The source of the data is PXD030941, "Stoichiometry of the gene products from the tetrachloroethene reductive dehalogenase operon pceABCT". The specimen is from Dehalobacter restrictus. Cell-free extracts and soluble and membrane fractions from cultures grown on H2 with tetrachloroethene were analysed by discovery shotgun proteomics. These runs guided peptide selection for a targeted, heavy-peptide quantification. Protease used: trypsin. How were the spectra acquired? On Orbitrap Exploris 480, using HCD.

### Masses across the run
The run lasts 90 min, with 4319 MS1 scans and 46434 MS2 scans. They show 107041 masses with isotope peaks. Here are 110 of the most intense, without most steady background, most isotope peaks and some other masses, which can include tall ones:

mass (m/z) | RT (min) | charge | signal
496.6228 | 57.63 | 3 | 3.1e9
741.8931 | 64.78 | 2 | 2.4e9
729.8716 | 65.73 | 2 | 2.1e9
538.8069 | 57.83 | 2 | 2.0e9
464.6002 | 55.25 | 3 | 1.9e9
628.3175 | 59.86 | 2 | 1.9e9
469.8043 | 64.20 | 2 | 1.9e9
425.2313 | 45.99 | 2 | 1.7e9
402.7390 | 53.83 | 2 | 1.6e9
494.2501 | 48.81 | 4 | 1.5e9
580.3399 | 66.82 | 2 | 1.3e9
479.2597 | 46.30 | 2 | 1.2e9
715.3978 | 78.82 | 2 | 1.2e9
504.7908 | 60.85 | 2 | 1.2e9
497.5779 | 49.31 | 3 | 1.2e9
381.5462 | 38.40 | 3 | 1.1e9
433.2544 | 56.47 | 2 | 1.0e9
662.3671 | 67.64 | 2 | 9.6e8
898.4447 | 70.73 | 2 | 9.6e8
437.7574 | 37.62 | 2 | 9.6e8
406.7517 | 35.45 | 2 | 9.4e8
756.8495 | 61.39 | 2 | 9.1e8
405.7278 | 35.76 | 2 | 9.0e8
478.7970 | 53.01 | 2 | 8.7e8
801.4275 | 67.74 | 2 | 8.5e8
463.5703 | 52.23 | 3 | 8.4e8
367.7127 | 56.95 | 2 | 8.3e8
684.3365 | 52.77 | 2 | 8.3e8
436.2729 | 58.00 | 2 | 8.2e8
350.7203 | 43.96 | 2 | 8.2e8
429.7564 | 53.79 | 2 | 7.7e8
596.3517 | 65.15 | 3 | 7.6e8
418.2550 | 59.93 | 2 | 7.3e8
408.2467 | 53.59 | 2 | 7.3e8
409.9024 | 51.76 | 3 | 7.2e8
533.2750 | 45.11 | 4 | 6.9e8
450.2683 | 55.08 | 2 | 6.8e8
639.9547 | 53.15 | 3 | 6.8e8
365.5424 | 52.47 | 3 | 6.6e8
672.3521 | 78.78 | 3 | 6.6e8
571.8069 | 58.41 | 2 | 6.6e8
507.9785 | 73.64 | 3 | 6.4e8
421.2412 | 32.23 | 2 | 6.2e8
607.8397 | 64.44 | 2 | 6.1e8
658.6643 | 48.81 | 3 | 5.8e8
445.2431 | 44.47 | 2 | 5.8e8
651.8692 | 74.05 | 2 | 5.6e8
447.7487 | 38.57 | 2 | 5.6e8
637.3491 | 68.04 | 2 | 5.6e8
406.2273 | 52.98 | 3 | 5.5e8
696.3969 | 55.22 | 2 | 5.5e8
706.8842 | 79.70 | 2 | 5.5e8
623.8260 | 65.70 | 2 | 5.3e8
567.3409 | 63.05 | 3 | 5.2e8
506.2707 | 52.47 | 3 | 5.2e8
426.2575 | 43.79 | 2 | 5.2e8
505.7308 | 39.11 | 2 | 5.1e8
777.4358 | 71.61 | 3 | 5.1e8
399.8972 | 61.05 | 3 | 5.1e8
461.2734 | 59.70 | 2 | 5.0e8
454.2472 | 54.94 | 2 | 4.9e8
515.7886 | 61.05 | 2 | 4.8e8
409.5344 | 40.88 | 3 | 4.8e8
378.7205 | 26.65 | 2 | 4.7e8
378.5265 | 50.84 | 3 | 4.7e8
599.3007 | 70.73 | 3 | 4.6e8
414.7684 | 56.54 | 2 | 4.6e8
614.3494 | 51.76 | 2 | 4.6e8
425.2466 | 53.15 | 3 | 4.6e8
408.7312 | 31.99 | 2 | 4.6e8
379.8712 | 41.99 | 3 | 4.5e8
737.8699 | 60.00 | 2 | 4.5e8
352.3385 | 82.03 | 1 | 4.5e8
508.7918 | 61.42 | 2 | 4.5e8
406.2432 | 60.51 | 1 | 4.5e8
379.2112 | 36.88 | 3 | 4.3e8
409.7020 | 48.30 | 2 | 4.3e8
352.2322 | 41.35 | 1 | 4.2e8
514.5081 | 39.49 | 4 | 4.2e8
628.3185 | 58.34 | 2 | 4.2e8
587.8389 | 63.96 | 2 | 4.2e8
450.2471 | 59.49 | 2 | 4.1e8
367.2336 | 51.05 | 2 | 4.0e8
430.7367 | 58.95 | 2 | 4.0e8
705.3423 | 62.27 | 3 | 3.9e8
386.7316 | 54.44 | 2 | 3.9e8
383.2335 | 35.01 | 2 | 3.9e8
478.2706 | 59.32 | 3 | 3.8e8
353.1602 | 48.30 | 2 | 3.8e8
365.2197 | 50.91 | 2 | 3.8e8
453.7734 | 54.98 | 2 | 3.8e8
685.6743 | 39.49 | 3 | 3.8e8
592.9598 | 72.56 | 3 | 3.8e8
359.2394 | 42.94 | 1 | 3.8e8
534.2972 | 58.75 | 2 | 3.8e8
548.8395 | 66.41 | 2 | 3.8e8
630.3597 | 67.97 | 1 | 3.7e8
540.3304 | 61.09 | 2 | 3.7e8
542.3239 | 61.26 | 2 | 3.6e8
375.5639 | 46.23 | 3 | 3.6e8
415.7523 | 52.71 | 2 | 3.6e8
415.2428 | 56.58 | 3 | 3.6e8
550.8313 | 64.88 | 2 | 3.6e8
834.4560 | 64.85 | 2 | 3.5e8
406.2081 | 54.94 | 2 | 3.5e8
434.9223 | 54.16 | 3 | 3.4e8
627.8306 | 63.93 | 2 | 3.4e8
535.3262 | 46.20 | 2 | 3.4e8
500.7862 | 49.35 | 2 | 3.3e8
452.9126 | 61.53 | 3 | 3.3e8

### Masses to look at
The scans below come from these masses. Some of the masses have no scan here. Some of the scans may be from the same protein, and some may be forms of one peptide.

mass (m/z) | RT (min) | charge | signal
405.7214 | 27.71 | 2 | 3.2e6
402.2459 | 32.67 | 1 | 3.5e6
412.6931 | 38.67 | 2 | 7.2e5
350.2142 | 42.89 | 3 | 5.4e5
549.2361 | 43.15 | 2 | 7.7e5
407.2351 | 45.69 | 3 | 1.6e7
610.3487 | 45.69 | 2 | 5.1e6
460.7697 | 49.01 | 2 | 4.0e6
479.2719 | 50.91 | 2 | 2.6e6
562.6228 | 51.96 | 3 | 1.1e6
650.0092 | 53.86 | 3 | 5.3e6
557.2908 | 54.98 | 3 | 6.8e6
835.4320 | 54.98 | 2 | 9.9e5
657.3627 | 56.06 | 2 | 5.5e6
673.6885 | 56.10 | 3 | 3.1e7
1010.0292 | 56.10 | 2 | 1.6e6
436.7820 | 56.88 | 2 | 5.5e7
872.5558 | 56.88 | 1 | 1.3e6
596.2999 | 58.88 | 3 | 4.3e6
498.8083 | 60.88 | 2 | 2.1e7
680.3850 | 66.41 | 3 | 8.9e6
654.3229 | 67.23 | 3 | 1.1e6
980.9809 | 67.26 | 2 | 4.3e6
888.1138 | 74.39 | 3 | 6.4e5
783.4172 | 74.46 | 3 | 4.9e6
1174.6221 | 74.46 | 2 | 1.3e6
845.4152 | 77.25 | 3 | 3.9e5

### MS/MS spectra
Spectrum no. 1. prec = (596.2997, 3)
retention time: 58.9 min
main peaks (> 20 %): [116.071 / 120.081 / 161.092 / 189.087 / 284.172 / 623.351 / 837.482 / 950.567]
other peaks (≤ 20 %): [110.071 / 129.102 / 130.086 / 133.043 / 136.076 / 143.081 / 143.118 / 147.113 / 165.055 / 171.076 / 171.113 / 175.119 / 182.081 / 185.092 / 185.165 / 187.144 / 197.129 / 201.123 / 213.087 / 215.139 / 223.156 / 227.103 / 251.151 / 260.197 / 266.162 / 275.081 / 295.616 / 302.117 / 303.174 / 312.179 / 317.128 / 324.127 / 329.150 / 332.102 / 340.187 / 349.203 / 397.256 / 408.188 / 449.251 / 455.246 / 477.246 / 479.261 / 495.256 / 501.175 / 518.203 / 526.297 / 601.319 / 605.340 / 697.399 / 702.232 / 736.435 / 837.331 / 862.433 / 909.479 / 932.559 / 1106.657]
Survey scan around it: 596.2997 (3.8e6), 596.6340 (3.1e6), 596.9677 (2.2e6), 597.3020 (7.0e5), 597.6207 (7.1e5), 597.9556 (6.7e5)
Candidate: STMSNC(cam)GVLTIPELHK - near certain, 99%
Peak labels:
- y5, 623.351
- y8, 950.567
- y7, 837.482
- a2, 161.092
- y2, 284.172
- b2, 189.087
- Imm-H, 110.071
- y6, 736.435
- y1-18, 129.102
- int(PELH), 477.246
- y3, 397.256
- y1, 147.113
- y2-18, 266.162
- int(LT-28), 187.144
- y10, 1106.657
- y5^2+, 312.179
- y5-18, 605.340
- int(LH), 251.151
- y1-17, 130.086
- int(C(cam)GV), 317.128
- int(IPE), 340.187
- b2-18, 171.076
- Imm-C(cam), 133.043
- int(LT), 215.139
- b3-18, 302.117
- int(PE), 227.103
- int(LT-18), 197.129
- int(NC(cam)), 275.081
- y4, 526.297
- y8-18, 932.559
- b8, 837.331
- y5-18^2+, 303.174
- int(NC(cam)G), 332.102
- int(LH-28), 223.156

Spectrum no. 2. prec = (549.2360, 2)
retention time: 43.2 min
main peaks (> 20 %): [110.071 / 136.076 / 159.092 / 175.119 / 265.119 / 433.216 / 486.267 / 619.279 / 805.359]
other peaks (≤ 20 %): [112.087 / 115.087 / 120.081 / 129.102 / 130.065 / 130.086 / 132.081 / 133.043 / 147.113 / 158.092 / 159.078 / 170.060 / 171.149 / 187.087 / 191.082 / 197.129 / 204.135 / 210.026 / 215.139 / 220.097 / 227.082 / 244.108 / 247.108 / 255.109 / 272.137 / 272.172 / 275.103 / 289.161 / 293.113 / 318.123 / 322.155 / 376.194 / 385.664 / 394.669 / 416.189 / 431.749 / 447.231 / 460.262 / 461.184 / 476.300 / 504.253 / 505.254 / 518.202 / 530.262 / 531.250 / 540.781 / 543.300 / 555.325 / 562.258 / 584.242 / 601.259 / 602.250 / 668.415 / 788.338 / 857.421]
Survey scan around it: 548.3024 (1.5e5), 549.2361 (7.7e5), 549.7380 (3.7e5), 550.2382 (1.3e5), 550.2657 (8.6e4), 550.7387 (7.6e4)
Candidate: EYWGEGSNR - near certain, 99%
Peak labels:
- y6, 619.279
- Imm-W, 159.092
- y7, 805.359
- a2, 265.119
- y4, 433.216
- y1, 175.119
- Imm-Y, 136.076
- y5, 562.258
- y7-17^2+, 394.669
- y2-17, 272.137
- y6-17, 602.250
- Imm-R-17, 112.087
- b2, 293.113
- y1-17, 158.092
- y2, 289.161
- b3-18, 461.184
- b2-18, 275.103
- y3, 376.194
- y4-17, 416.189
- int(WG), 244.108
- y7-17, 788.338
- b4-18, 518.202

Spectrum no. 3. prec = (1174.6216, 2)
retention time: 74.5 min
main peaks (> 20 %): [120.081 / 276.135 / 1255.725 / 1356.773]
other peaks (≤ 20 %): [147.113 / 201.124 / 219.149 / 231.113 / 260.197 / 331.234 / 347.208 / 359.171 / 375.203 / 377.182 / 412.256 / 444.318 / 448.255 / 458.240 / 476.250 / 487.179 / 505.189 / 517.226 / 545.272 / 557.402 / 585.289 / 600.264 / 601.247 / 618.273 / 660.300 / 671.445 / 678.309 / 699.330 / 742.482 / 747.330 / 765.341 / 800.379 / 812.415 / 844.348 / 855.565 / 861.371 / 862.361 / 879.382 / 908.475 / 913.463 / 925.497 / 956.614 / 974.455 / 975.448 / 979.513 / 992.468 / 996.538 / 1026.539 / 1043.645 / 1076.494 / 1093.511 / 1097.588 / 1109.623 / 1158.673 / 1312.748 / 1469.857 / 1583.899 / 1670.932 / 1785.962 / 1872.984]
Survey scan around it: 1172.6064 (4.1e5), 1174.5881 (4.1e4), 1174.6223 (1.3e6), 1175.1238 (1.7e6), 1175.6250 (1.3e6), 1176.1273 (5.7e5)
Candidate: AGFVTSDSNITPDSTLANILALK - near certain, 99%
Peak labels:
- y12, 1255.725
- y13, 1356.773
- b3, 276.135
- Imm-F, 120.081
- b10, 992.468
- y4, 444.318
- y6, 671.445
- a4, 347.208
- y3, 331.234
- y10, 1043.645
- y7, 742.482
- b4, 375.203
- b5, 476.250
- y14, 1469.857
- b9, 879.382
- b5-18, 458.240
- y5, 557.402
- b7, 678.309
- y2, 260.197
- y1, 147.113
- y8, 855.565
- y16, 1670.932
- b8, 765.341
- y15, 1583.899
- b6-18, 545.272
- b9-17, 862.361
- b11, 1093.511
- int(VT), 201.124
- b9-18, 861.371
- b8-18, 747.330
- int(PDSTLA), 585.289
- b11-17, 1076.494
- b7-18, 660.300
- y18, 1872.984
- b10-17, 975.448
- y11, 1158.673
- y9, 956.614
- b10-18, 974.455
- int(LANI), 412.256
- y17, 1785.962
- a5, 448.255

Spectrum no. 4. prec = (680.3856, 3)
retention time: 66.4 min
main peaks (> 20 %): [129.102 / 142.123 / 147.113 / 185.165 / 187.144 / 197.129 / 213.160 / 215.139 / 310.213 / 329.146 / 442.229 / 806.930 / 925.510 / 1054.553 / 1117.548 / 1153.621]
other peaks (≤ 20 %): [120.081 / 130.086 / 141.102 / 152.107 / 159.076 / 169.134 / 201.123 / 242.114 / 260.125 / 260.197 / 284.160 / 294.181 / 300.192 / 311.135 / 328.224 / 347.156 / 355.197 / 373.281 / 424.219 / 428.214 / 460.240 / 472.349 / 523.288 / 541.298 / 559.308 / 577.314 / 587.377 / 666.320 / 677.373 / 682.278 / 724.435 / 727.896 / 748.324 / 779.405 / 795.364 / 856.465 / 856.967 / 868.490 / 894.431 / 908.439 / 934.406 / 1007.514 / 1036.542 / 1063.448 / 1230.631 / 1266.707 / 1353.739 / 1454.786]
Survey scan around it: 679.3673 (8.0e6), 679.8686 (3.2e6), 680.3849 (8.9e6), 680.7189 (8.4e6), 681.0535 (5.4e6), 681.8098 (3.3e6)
Candidate: LTLVSATSIVEGGSHDVLLK - near certain, 99%
Peak labels:
- y11, 1153.621
- b3-18, 310.213
- y10, 1054.553
- y3^2+, 187.144
- y9, 925.510
- b2, 215.139
- y1-18, 129.102
- b2-18, 197.129
- int(LV-28), 185.165
- y1, 147.113
- y16^2+, 806.930
- int(LV), 213.160
- y13, 1353.739
- y8, 868.490
- y12, 1266.707
- y2, 260.197
- y10-18, 1036.542
- y1-17, 130.086
- b3, 328.224
- int(SAT-18), 242.114
- y11^2+, 577.314
- y4, 472.349
- int(SI), 201.123
- y14^2+, 727.896
- int(SAT), 260.125
- y17^2+ 13C, 856.967
- int(SATS), 347.156
- y3, 373.281
- y13^2+, 677.373
- int(LVS), 300.192
- y14, 1454.786
- y5, 587.377
- y17^2+, 856.465
- y6, 724.435
- int(SA), 159.076

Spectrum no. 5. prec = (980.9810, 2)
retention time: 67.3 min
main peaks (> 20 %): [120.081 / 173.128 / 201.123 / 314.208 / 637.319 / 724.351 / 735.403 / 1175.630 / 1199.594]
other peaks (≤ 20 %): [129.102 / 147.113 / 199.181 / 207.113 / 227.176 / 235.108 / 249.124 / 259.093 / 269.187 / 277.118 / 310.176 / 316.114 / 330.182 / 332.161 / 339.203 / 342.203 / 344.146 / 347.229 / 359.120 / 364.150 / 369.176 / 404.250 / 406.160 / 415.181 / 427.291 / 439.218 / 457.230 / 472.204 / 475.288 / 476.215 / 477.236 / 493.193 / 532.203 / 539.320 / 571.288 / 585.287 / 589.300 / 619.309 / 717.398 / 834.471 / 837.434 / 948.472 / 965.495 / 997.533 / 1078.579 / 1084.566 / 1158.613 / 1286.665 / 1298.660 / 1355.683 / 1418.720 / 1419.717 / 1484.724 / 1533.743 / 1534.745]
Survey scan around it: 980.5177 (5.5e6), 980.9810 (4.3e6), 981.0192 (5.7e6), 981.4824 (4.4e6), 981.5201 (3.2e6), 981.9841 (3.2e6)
Candidate: LSFEEGVDSYVPYAGSLK - near certain, 99%
Peak labels:
- y7, 735.403
- b2, 201.123
- Imm-F, 120.081
- a2, 173.128
- y11, 1199.594
- y13, 1355.683
- y8, 834.471
- b3-18, 330.182
- y10, 1084.566
- y5, 475.288
- int(FE), 277.118
- y4, 404.250
- y9, 997.533
- int(FEE), 406.160
- y14, 1484.724
- y1, 147.113
- int(SF), 235.108
- int(SF-28), 207.113
- int(FE-28), 249.124
- y7-18, 717.398
- int(SFE), 364.150
- int(SFEE), 493.193
- y1-18, 129.102
- b4, 477.236
- int(EE), 259.093
- y12, 1298.660
- int(EEG), 316.114
- int(PYAGS), 476.215
- int(PYAGSL), 589.300
- int(EEGV), 415.181
- int(PYA), 332.161
- y3, 347.229
Likely co-fragmented peptide: SILLDDQPLQLSPTEYK, charge 2, m/z 980.52; its peaks: y2 310.176, b3 314.208, b4 427.291, y3 439.218, y5 637.319, y6 724.351, y7 837.434, y8 965.495, y9 1078.579, y10 1175.630, y12 1418.720, y13 1533.743

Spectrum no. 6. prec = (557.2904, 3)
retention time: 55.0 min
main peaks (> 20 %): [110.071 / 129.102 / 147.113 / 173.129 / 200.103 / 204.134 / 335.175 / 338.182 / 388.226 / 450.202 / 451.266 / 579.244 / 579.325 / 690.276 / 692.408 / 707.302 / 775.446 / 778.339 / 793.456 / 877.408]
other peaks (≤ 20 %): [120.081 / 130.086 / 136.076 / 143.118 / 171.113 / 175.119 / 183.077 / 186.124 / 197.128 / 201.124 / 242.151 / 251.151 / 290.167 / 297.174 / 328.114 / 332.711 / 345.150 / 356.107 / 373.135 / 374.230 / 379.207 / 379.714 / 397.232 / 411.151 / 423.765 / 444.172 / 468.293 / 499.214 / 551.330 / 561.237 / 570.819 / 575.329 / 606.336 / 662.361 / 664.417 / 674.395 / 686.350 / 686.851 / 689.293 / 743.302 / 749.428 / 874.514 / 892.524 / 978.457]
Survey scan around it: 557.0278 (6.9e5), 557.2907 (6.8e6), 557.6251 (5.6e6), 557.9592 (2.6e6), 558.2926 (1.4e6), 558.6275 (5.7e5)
Candidate: TVHLQLTVAQEDMGK - near certain, 99%
Peak labels:
- y7, 778.339
- b5, 579.325
- b7-18, 775.446
- y5, 579.244
- y3, 335.175
- y6-17, 690.276
- b3, 338.182
- b6, 692.408
- y2, 204.134
- y8, 877.408
- a2, 173.129
- y6, 707.302
- b4, 451.266
- y4, 450.202
- y1-18, 129.102
- Imm-H, 110.071
- b7, 793.456
- int(AQ), 200.103
- y1, 147.113
- b7-18^2+, 388.226
- b7^2+, 397.232
- y6-18, 689.293
- int(HL), 251.151
- b6-18, 674.395
- b8-18, 874.514
- int(AQED), 444.172
- y2-18, 186.124
- y5-18, 561.237
- int(HLQ), 379.207
- b2, 201.124
- int(QED), 373.135
- int(VA-28), 143.118
- y1-17, 130.086
- b5^2+, 290.167
- y6-18^2+, 345.150
- a5, 551.330
- a6, 664.417
- int(LQ), 242.151
- b8, 892.524
- int(VA), 171.113
- y9, 978.457

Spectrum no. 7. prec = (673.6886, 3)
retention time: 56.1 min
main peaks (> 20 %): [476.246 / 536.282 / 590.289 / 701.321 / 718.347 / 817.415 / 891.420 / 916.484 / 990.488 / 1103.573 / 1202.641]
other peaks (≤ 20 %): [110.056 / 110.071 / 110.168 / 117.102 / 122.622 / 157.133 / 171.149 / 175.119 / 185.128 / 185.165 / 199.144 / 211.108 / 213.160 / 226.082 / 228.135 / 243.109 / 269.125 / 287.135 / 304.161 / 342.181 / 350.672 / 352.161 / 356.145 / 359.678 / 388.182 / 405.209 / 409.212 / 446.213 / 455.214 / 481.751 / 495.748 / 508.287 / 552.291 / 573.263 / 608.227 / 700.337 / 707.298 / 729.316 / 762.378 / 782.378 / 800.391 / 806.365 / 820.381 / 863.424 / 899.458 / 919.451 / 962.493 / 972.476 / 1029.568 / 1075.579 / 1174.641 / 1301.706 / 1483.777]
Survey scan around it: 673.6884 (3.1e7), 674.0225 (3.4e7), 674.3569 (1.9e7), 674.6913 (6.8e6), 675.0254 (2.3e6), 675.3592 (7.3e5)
Candidate: ALVDHPEEVIVVQNATER - near certain, 99%
Peak labels:
- b9, 990.488
- y6, 718.347
- y7, 817.415
- b10, 1103.573
- y5, 590.289
- b8, 891.420
- y8, 916.484
- b11, 1202.641
- b5, 536.282
- y6-17, 701.321
- y4, 476.246
- y1, 175.119
- y3, 405.209
- a9, 962.493
- y6-18^2+, 350.672
- a5, 508.287
- int(VV-28), 171.149
- a2, 157.133
- int(VQ), 228.135
- b9^2+, 495.748
- y9, 1029.568
- y6-18, 700.337
- y5-17, 573.263
- y8-17, 899.458
- b2, 185.128
- a8, 863.424
- y2, 304.161
- int(LV-28), 185.165
- y7-17, 800.391
- int(VV), 199.144
- b8^2+, 446.213
- a10, 1075.579
- y7^2+, 409.212
- int(LV), 213.160
- b7, 762.378
- y6^2+, 359.678
- b12, 1301.706
- Imm-H, 110.071
- b9-18, 972.476
- int(PEEV), 455.214
- int(VDH), 352.161
- int(QN), 243.109
- int(PEE), 356.145
- y3-17, 388.182
- y13, 1483.777
- b10^2+, 552.291
- y2-17, 287.135
- a11, 1174.641

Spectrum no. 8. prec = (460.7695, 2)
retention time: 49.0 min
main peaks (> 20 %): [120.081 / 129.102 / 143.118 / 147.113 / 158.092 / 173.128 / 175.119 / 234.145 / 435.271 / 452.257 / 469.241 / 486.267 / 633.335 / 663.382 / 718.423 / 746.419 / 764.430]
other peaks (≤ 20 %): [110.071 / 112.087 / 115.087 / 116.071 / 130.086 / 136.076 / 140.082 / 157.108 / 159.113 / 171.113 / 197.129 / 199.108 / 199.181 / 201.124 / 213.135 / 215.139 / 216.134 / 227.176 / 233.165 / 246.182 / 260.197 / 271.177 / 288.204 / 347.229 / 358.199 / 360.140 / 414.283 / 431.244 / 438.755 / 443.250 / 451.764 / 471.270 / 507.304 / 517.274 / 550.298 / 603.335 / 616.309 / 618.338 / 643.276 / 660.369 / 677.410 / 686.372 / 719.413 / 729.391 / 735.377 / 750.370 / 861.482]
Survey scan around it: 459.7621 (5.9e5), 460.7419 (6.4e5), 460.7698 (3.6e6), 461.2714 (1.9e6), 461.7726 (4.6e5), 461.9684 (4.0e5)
Candidate: RTIDFIR - near certain, 99%
Peak labels:
- b4, 486.267
- y1, 175.119
- y3, 435.271
- b5, 633.335
- parent-17^2+, 452.257
- Imm-F, 120.081
- y6, 764.430
- a6, 718.423
- b6, 746.419
- b4-17, 469.241
- y1-17, 158.092
- y5, 663.382
- parent-18^2+, 451.764
- Imm-R-17, 112.087
- b5-17, 616.309
- int(TI), 215.139
- y4, 550.298
- y1-18, 157.108
- y2-17, 271.177
- int(TI-18), 197.129
- y2, 288.204
- b6-17, 729.391

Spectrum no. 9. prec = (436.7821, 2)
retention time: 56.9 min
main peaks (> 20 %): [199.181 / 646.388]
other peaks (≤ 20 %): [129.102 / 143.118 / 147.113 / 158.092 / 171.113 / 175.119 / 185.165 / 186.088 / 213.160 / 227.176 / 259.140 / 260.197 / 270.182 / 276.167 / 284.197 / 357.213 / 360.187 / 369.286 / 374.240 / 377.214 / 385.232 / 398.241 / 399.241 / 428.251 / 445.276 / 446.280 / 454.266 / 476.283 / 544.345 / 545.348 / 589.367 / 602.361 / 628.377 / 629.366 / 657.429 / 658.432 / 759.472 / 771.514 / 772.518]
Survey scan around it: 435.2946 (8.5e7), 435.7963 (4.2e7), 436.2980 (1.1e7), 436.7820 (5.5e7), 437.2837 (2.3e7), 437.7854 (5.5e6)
Candidate: LLGLVTTR - near certain, 99%
Peak labels:
- y6, 646.388
- a2, 199.181
- int(LV-28), 185.165
- y4, 476.283
- y7, 759.472
- b2, 227.176
- b3, 284.197
- y3, 377.214
- int(LV), 213.160
- y1, 175.119
- y5, 589.367
- y3-17, 360.187
- int(LG), 171.113
- y2-17, 259.140
- y6-17, 629.366
- int(GLV), 270.182
- int(LG-28), 143.118
- y1-17, 158.092
- y2, 276.167
- y6-18, 628.377

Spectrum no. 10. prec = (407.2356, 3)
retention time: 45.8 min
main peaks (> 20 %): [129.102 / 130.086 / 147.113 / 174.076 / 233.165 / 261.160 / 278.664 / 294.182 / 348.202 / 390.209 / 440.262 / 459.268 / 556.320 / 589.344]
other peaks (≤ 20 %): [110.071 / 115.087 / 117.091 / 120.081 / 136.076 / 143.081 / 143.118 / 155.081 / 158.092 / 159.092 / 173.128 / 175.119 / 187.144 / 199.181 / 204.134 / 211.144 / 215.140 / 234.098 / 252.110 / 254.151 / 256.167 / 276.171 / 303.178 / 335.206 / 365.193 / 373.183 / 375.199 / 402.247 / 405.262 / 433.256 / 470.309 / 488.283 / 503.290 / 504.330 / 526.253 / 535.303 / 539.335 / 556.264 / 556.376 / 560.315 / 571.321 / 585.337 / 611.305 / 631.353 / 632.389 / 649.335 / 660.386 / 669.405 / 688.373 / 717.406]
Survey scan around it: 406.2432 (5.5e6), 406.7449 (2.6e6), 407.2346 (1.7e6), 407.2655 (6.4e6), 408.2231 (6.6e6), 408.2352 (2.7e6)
Candidate: RYIVGAGINTR - near certain, 99%
Peak labels:
- y3, 390.209
- b5, 589.344
- y5, 560.315
- b3, 433.256
- y1, 175.119
- Imm-Y, 136.076
- y7, 688.373
- b7, 717.406
- a3, 405.262
- y4, 503.290
- y3-17, 373.183
- a6, 632.389
- y1-17, 158.092
- b6, 660.386
- y6, 631.353
Likely co-fragmented peptide: AALPGVAGR, charge 2, m/z 406.24; its peaks: b2 143.081, b3 256.167, y3 303.178, y4 402.247, y5 459.268, y6 556.320, y7 669.405

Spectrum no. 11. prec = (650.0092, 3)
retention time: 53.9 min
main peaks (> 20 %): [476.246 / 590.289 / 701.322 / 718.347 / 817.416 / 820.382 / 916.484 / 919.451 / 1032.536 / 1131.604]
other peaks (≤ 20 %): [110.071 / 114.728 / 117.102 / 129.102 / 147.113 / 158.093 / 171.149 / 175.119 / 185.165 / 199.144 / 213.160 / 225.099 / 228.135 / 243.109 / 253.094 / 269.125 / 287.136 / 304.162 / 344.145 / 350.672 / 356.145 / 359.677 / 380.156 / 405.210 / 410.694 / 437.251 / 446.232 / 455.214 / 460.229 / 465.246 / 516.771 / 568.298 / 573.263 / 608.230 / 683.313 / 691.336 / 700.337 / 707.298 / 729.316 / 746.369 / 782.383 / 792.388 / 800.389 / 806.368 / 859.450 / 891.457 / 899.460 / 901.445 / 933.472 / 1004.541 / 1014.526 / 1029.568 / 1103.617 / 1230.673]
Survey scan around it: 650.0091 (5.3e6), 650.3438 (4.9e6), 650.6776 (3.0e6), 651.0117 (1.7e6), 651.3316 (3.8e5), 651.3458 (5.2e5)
Compared with scan 7, this peptide measures about 71.04 Da lighter. Shared peaks include scan 7's y3, y4, y5, y6, y6^2+, y7, y8 and y9. Moved by the same mass, divided by the ion's charge: that scan's b5 to 465.246 (b4 here), b7 to 691.336 (b6 here), b8 to 820.382 (b7 here), b8^2+ to 410.694 (b7^2+ here), b9 to 919.451 (b8 here).
Candidate: LVDHPEEVIVVQNATER - near certain, 99%
Peak labels:
- b8, 919.451
- y6, 718.347
- b9, 1032.536
- y7, 817.416
- y5, 590.289
- b7, 820.382
- y8, 916.484
- b10, 1131.604
- y6-17, 701.322
- y4, 476.246
- y1, 175.119
- b4, 465.246
- y3, 405.210
- a8, 891.457
- y6-18^2+, 350.672
- int(VV-28), 171.149
- int(VQ), 228.135
- y6-18, 700.337
- b8^2+, 460.229
- a2, 185.165
- y8-17, 899.460
- a4, 437.251
- y5-17, 573.263
- y9, 1029.568
- b2, 213.160
- a9, 1004.541
- Imm-H, 110.071
- y2, 304.162
- int(PEEV), 455.214
- a7, 792.388
- y7-17, 800.389
- int(PEEVI), 568.298
- b11, 1230.673
- int(VV), 199.144
- b8-18, 901.445
- b9^2+, 516.771
- b6, 691.336
- int(DH), 253.094
- int(PEE), 356.145
- int(DH-28), 225.099
- int(QN), 243.109
- y2-17, 287.136
- y6^2+, 359.677
- b7^2+, 410.694
- y1-17, 158.093
- b9-18, 1014.526

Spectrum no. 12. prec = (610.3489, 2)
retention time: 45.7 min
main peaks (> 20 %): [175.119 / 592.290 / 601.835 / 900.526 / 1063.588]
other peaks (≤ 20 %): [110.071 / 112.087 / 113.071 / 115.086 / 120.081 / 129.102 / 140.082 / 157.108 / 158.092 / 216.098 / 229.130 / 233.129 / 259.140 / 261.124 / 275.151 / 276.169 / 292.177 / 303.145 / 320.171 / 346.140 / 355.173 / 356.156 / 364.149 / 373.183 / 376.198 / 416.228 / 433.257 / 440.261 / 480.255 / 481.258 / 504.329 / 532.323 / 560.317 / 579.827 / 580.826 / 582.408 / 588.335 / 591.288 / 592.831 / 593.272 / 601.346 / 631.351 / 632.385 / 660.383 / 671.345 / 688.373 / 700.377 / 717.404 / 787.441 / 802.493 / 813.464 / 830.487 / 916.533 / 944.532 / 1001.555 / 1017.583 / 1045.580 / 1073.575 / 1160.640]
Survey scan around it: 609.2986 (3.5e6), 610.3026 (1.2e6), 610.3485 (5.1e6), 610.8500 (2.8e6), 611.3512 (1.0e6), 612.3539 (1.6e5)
Same neutral mass as scan 10, at another charge and at about the same time. Shared peaks include scan 10's b3, b6, b7, y1, y5, y6 and y7.
Candidate: RYIVGAGINTR - near certain, 99%
Peak labels:
- parent-17^2+, 601.835
- y1, 175.119
- y10, 1063.588
- y9, 900.526
- y1-18, 157.108
- y8, 787.441
- y7, 688.373
- b7, 717.404
- b8, 830.487
- a8, 802.493
- b9, 944.532
- Imm-R-17, 112.087
- parent-18^2+, 601.346
- y1-17, 158.092
- a10, 1017.583
- y3-17, 373.183
- y2-17, 259.140
- b2-17, 303.145
- b6, 660.383
- b10, 1045.580
- b4, 532.323
- b3, 433.257
- b7-17, 700.377
- int(NT), 216.098
- y2, 276.169
- b3-17, 416.228
- a4, 504.329
- y5, 560.317
- a9, 916.533
- b8-17, 813.464
- a6, 632.385
- y7-17, 671.345
- b2, 320.171
- y6, 631.351
- a2, 292.177

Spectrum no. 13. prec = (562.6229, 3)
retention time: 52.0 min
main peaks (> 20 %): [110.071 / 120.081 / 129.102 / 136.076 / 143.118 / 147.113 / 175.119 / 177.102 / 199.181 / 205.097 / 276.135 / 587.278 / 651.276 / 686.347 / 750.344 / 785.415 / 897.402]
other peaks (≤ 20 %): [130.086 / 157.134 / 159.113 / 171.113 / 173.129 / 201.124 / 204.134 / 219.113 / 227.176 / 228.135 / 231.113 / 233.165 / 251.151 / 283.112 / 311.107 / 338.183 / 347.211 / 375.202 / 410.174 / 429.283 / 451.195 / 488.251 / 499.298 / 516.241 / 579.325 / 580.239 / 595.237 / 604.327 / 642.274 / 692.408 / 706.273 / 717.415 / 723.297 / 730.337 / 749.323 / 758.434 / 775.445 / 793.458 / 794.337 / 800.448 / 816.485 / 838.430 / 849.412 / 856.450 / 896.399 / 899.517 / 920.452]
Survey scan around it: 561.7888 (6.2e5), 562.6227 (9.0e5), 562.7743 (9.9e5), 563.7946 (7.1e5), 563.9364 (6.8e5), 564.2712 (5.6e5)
Against scan 6, this peptide measures about 16.00 Da heavier. Shared peaks include scan 6's b2, b3, b5, b6, b7, y1 and y2. Shifted by that mass: scan 6's y5 to 595.237, y6 to 723.297, y7 to 794.337.
Candidate: TVHLQLTVAQEDM(ox)GK - near certain, 99%
Peak labels:
- Imm-H, 110.071
- y1-18, 129.102
- y1, 147.113
- y1-17, 130.086
- b7-18, 775.445
- y7, 794.337
- b5, 579.325
- y7-64, 730.337
- a2, 173.129
- y5, 595.237
- b2, 201.124
- b3, 338.183
- b7, 793.458
- b6, 692.408
- y6-17, 706.273
- y6, 723.297
- y2, 204.134
Likely co-fragmented peptide: GFAVVAEEM(ox)R, charge 2, m/z 562.77; its peaks: y1 175.119, b2 205.097, b3 276.135, b4 375.202, y3 451.195, y4 580.239, y5 651.276, y6 750.344, y7 849.412, y8 920.452

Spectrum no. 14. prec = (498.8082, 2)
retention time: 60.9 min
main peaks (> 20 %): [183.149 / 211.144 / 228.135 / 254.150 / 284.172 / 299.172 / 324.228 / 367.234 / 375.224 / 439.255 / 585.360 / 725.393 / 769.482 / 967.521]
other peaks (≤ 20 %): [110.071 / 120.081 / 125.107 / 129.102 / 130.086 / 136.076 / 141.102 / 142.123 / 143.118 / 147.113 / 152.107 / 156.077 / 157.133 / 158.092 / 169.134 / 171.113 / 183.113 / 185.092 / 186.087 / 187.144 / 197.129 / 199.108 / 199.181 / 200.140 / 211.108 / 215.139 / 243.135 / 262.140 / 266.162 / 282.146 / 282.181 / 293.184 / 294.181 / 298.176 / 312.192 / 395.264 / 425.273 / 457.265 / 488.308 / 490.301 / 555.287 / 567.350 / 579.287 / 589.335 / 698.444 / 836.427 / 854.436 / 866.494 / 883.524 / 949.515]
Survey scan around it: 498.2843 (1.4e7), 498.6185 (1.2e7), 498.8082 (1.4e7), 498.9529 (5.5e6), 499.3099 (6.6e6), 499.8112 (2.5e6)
Candidate: LNALPLIDK - near certain, 99%
Peak labels:
- y5, 585.360
- b2, 228.135
- b3, 299.172
- int(PLID), 439.255
- y3, 375.224
- int(LPL), 324.228
- y7, 769.482
- y2, 262.140
- y6, 698.444
- b2-17, 211.108
- y8, 883.524
- y1, 147.113
- a2, 200.140
- y1-18, 129.102
- y1-17, 130.086
- b3-17, 282.146
- int(ALPL), 395.264
- y4, 488.308
- int(ALP), 282.181
- y5^2+, 293.184
- y5-18, 567.350
- y8-17, 866.494

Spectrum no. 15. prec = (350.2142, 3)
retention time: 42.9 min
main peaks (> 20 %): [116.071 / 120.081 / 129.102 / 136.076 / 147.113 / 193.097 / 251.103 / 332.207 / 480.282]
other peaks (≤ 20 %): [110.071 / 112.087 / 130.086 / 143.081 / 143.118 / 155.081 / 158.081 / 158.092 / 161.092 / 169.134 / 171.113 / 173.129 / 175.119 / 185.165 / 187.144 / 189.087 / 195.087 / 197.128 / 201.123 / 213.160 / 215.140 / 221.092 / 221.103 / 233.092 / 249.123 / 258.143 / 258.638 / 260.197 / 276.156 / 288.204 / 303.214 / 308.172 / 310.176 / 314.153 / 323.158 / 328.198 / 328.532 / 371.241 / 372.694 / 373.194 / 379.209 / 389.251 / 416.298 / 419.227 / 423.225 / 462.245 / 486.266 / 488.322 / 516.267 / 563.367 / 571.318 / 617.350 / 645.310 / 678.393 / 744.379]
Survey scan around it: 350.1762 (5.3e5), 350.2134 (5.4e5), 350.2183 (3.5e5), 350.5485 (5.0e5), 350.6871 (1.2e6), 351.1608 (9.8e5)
Against scan 8, the neutral mass is about 128.10 Da heavier. Recurring here: that scan's b4. Shifted by that mass: scan 8's y1 to 303.214 (y2 here), y2 to 416.298 (y3 here), y3 to 563.367 (y4 here), y4 to 678.393 (y5 here).
Candidate: RTIDFIRK - near certain, 99%
Peak labels:
- Imm-F, 120.081
- y1, 147.113
- y1-18, 129.102
- y1-17, 130.086
- b4, 486.266
- y3, 416.298
- b3, 371.241
- y4, 563.367
- Imm-R-17, 112.087
- y2, 303.214
- y5, 678.393

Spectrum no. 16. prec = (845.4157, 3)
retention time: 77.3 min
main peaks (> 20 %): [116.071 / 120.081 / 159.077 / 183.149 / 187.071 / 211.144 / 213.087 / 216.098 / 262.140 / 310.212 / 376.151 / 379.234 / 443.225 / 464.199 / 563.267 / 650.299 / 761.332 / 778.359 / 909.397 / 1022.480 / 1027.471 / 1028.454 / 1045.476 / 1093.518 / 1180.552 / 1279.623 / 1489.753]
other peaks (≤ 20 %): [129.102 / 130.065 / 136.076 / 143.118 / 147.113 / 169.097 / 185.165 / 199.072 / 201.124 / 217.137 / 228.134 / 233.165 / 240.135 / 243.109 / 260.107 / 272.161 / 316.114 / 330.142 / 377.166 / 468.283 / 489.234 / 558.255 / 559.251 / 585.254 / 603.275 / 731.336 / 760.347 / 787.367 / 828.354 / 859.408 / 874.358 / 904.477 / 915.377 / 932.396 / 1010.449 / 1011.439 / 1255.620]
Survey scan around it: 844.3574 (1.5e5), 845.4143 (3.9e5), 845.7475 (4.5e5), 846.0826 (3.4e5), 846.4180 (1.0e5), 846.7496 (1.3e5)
Candidate: GEESSINTNIPLVSAIMQSVSDDK - near certain, 99%
Peak labels:
- y8, 909.397
- y11, 1180.552
- y6, 650.299
- int(IP), 211.144
- y9, 1022.480
- b10, 1045.476
- y4, 464.199
- b2, 187.071
- y7, 778.359
- y14, 1489.753
- int(IP-28), 183.149
- y7-17, 761.332
- y10, 1093.518
- int(NT), 216.098
- y2, 262.140
- y12, 1279.623
- b10-17, 1028.454
- int(PLV), 310.212
- a2, 159.077
- y5, 563.267
- b10-18, 1027.471
- int(INTN), 443.225
- y1-18, 129.102
- b12, 1255.620
- y1, 147.113
- b9, 932.396
- y3, 377.166
- b3, 316.114
- int(MQ), 260.107
- y7-18, 760.347
- int(IN), 228.134
- int(SAI), 272.161
- int(SI), 201.124
- int(NTN), 330.142
- b6-18, 585.254
- b9-17, 915.377
- int(PLVSA), 468.283

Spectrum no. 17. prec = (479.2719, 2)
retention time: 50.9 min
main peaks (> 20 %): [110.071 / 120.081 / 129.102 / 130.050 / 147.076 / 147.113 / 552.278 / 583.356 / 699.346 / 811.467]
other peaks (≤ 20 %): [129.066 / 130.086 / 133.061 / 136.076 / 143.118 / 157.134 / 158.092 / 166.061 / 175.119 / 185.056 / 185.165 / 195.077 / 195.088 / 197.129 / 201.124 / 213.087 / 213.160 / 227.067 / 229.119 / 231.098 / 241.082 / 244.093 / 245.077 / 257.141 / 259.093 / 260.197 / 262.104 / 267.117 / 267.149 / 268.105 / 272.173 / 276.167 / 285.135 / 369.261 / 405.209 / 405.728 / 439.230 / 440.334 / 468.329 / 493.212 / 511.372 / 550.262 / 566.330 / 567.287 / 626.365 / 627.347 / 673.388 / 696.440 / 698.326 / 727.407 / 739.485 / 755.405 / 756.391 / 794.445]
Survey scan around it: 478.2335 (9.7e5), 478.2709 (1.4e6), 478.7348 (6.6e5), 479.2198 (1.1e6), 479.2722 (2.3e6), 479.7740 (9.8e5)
Candidate: RVIVDIDQ - near certain, 99%
Peak labels:
- b5, 583.356
- y1, 147.076
- b7, 811.467
- y1-17, 130.050
- y2, 262.104
- b6, 696.440
- y2-17, 245.077
- b4, 468.329
- b3, 369.261
- y2-18, 244.093
- b5-17, 566.330
- a4, 440.334
- y1-18, 129.066
- b7-17, 794.445

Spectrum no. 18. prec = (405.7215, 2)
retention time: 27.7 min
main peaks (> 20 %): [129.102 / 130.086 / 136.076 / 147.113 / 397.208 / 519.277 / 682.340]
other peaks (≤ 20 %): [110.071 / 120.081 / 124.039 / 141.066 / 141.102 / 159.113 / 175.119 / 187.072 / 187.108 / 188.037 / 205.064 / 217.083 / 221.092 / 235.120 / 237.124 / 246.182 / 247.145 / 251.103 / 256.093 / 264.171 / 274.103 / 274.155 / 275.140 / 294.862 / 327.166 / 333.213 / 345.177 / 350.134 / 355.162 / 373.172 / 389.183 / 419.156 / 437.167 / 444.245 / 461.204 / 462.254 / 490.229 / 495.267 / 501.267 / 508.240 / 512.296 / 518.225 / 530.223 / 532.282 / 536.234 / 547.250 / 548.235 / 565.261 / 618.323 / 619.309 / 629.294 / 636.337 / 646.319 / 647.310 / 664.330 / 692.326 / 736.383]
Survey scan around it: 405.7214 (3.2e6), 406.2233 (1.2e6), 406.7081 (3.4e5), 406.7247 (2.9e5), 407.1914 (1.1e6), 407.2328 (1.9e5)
Candidate: KYGESVK - near certain, 99%
Peak labels:
- y1-18, 129.102
- y6, 682.340
- y5, 519.277
- y1, 147.113
- y1-17, 130.086
- parent-17^2+, 397.208
- Imm-Y, 136.076
- y3, 333.213
- int(YGES), 437.167
- b6, 664.330
- y2, 246.182
- b5-18, 547.250
- int(YGE), 350.134
- int(GES), 274.103
- b5, 565.261
- a6, 636.337
- b6-17, 647.310
- b2-17, 275.140
- int(GES-18), 256.093
- b5-17, 548.235
- int(GESV), 373.172
- int(YG), 221.092
- y4, 462.254
- b6-18, 646.319
- a2, 264.171
- int(SV-28), 159.113
- b4-17, 461.204
- int(GE), 187.072
- y4-18, 444.245
- int(ES), 217.083
- b2-18, 274.155
- y5-18, 501.267
- int(SV), 187.108

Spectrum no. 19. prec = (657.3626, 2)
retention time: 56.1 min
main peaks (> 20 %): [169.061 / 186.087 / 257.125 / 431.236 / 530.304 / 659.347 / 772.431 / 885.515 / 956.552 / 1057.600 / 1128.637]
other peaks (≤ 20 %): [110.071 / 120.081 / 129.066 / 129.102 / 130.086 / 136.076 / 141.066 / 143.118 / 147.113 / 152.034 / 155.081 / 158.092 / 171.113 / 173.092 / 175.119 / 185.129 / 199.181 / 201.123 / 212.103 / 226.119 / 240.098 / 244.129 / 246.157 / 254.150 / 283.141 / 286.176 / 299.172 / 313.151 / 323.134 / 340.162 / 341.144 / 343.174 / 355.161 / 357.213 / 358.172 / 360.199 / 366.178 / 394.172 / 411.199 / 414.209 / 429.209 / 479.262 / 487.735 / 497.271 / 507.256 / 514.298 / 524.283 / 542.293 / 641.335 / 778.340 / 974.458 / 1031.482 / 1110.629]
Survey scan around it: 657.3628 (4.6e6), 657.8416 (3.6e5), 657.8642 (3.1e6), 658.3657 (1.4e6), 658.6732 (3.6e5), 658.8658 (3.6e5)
Candidate: GQATALIEVANAR - near certain, 99%
Peak labels:
- y7, 772.431
- y8, 885.515
- y6, 659.347
- b2, 186.087
- y9, 956.552
- y10, 1057.600
- y11, 1128.637
- y5, 530.304
- b3, 257.125
- b2-17, 169.061
- y4, 431.236
- y1, 175.119
- int(ATA-18), 226.119
- b5-18, 411.199
- int(AT), 173.092
- b6-18, 524.283
- b4-18, 340.162
- y3, 360.199
- int(AT-18), 155.081
- int(ATAL), 357.213
- b4, 358.172
- b3-17, 240.098
- y11-18, 1110.629
- b6, 542.293
- a2, 158.092
- b5, 429.209
- int(ATA), 244.129
- int(VA), 171.113
- int(VA-28), 143.118
- y2, 246.157
- int(TAL), 286.176
- int(AL), 185.129
- y3-17, 343.174
- y4-17, 414.209
- y6-18, 641.335
- a6, 514.298
- b4-17, 341.144

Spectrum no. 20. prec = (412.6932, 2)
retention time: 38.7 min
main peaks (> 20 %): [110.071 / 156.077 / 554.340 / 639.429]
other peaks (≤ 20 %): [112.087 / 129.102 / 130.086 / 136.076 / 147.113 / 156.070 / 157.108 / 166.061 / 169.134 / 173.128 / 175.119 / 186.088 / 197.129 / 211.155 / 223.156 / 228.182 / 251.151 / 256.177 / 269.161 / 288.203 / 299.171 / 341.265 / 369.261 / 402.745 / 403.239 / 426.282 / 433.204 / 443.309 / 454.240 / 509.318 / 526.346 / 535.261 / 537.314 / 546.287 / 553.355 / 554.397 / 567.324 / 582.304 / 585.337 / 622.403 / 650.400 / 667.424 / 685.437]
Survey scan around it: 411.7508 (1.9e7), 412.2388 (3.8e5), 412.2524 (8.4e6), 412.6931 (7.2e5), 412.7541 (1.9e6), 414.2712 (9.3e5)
Candidate: YDLGGDGK - likely, 65%
Peak labels:
- y1-18, 129.102
- Imm-Y, 136.076
- y1, 147.113
- y1-17, 130.086
- y5, 433.204
- y6, 546.287

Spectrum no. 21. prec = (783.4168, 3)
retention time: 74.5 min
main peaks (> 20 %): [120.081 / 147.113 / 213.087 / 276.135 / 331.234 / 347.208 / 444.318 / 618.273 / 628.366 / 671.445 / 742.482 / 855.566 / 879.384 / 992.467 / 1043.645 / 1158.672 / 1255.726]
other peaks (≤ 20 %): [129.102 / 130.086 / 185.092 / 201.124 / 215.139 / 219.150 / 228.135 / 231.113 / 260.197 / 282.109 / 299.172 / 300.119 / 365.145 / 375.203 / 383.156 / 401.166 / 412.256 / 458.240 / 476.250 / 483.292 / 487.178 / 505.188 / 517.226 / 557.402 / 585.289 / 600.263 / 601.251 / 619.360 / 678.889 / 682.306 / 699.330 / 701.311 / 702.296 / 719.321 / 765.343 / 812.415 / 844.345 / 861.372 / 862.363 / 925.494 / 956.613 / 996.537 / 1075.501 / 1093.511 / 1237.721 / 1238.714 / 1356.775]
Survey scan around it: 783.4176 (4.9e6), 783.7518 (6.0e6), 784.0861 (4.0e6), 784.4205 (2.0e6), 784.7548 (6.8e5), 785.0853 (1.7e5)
The same neutral mass as scan 3, in a different charge state and at about the same time. Recurring here: that scan's y6, y7, y8, y9, y10, y11, y12 and y13.
Candidate: AGFVTSDSNITPDSTLANILALK - near certain, 99%
Peak labels:
- y12, 1255.726
- Imm-F, 120.081
- y7, 742.482
- b3, 276.135
- int(PD), 213.087
- y8, 855.566
- y10, 1043.645
- y12^2+, 628.366
- y6, 671.445
- y3, 331.234
- b9, 879.384
- b10, 992.467
- y11, 1158.672
- a4, 347.208
- y4, 444.318
- y1, 147.113
- y9, 956.613
- int(PDS), 300.119
- b4, 375.203
- y2, 260.197
- int(PD-28), 185.092
- b9-18, 861.372
- y13, 1356.775
- b5, 476.250
- b9-17, 862.363
- b11, 1093.511
- int(LANI), 412.256
- y5, 557.402
- y1-18, 129.102
- b5-18, 458.240
- y13^2+, 678.889
- int(TPDS), 401.166
- int(PDS-18), 282.109
- y12-18^2+, 619.360
- b8, 765.343
- b11-18, 1075.501
- int(LAN), 299.172
- int(NI), 228.135
- y12-18 13C, 1238.714
- y1-17, 130.086
- y12-18, 1237.721
- int(VT), 201.124
- int(IT), 215.139
- int(PDSTLA), 585.289

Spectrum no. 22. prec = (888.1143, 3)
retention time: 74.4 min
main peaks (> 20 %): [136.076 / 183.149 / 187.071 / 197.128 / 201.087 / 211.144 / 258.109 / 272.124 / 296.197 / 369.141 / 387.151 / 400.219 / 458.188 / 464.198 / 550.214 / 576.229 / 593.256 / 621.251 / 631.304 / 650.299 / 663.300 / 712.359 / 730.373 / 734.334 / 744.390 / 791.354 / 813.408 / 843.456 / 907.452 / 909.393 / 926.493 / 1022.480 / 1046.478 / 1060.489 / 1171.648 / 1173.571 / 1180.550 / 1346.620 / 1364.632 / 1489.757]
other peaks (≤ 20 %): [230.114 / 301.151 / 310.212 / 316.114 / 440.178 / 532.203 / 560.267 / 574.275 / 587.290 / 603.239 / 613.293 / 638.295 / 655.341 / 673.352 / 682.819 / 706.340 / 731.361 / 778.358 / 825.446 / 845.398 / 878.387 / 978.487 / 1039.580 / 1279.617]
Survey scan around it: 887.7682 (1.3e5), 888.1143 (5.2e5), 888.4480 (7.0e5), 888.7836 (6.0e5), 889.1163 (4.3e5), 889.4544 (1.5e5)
Compared with scan 16, this peptide measures about 128.10 Da heavier. The peaks in common include that scan's y4, y6, y7, y8, y9, y11, y12 and y14. Shifted by that mass: that scan's b9 to 1060.489 (b10 here), b10 to 1173.571 (b11 here).
Candidate: KGEESSINTNIPLVSAIMQSVSDDK - very likely, 90%
Peak labels:
- b11, 1173.571
- b10, 1060.489
- y12-18^2+, 631.304
- y11, 1180.550
- y8, 909.393
- y14, 1489.757
- y9, 1022.480
- y4, 464.198
- y6, 650.299
- b11^2+, 587.290
- b7, 731.361
- int(GEE), 316.114
- y7, 778.358
- y12, 1279.617
- int(PLV), 310.212
- b8, 845.398

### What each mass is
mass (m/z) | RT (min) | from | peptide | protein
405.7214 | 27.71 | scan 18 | KYGESVK | IMP dehydrogenase (A0A857DIY5)
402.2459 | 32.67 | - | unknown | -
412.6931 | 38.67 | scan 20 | YDLGGDGK (uncertain) | IMP dehydrogenase (A0A857DIY5), if the peptide is right
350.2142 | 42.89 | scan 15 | RTIDFIRK | IMP dehydrogenase (A0A857DIY5)
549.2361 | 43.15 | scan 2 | EYWGEGSNR | IMP dehydrogenase (A0A857DIY5)
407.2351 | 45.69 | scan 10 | RYIVGAGINTR | IMP dehydrogenase (A0A857DIY5)
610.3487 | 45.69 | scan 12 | RYIVGAGINTR | IMP dehydrogenase (A0A857DIY5)
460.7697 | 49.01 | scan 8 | RTIDFIR | IMP dehydrogenase (A0A857DIY5)
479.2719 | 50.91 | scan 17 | RVIVDIDQ | khpA
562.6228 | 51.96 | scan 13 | TVHLQLTVAQEDM(ox)GK | khpA
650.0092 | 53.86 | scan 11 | LVDHPEEVIVVQNATER | khpA
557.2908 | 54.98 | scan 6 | TVHLQLTVAQEDMGK | khpA
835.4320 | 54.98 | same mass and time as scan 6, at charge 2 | TVHLQLTVAQEDMGK | khpA
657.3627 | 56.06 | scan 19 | GQATALIEVANAR | IMP dehydrogenase (A0A857DIY5)
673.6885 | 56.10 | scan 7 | ALVDHPEEVIVVQNATER | khpA
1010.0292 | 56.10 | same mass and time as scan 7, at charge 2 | ALVDHPEEVIVVQNATER | khpA
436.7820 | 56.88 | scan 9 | LLGLVTTR | IMP dehydrogenase (A0A857DIY5)
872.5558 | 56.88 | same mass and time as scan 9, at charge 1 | LLGLVTTR | IMP dehydrogenase (A0A857DIY5)
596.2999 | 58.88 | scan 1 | STMSNC(cam)GVLTIPELHK | IMP dehydrogenase (A0A857DIY5)
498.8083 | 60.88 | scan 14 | LNALPLIDK | IMP dehydrogenase (A0A857DIY5)
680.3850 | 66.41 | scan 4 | LTLVSATSIVEGGSHDVLLK | IMP dehydrogenase (A0A857DIY5)
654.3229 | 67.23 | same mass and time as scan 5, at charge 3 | LSFEEGVDSYVPYAGSLK | IMP dehydrogenase (A0A857DIY5)
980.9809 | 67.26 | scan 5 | LSFEEGVDSYVPYAGSLK | IMP dehydrogenase (A0A857DIY5)
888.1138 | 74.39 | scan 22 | KGEESSINTNIPLVSAIMQSVSDDK | IMP dehydrogenase (A0A857DIY5)
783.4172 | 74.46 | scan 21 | AGFVTSDSNITPDSTLANILALK | IMP dehydrogenase (A0A857DIY5)
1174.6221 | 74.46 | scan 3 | AGFVTSDSNITPDSTLANILALK | IMP dehydrogenase (A0A857DIY5)
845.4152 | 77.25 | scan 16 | GEESSINTNIPLVSAIMQSVSDDK | IMP dehydrogenase (A0A857DIY5)

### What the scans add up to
- Scans 1, 2, 3, 4, 5, 8, 9, 10, 12, 14, 15, 16, 18, 19, 21 and 22: 14 peptides of IMP dehydrogenase (GQ588_07960, A0A857DIY5). These scans cover residues 42-66, 101-123, 143-150, 194-202, 231-241, 272-286, 330-342, 404-412, 427-444, 456-471 and 475-494 of its 500 residues. Scan 20 may belong here too.
- Scans 6, 7, 11, 13 and 17: 4 peptides of RNA-binding protein KhpA (khpA, A0A857DHG6). These scans cover residues 11-43 and 69-76 of its 76 residues.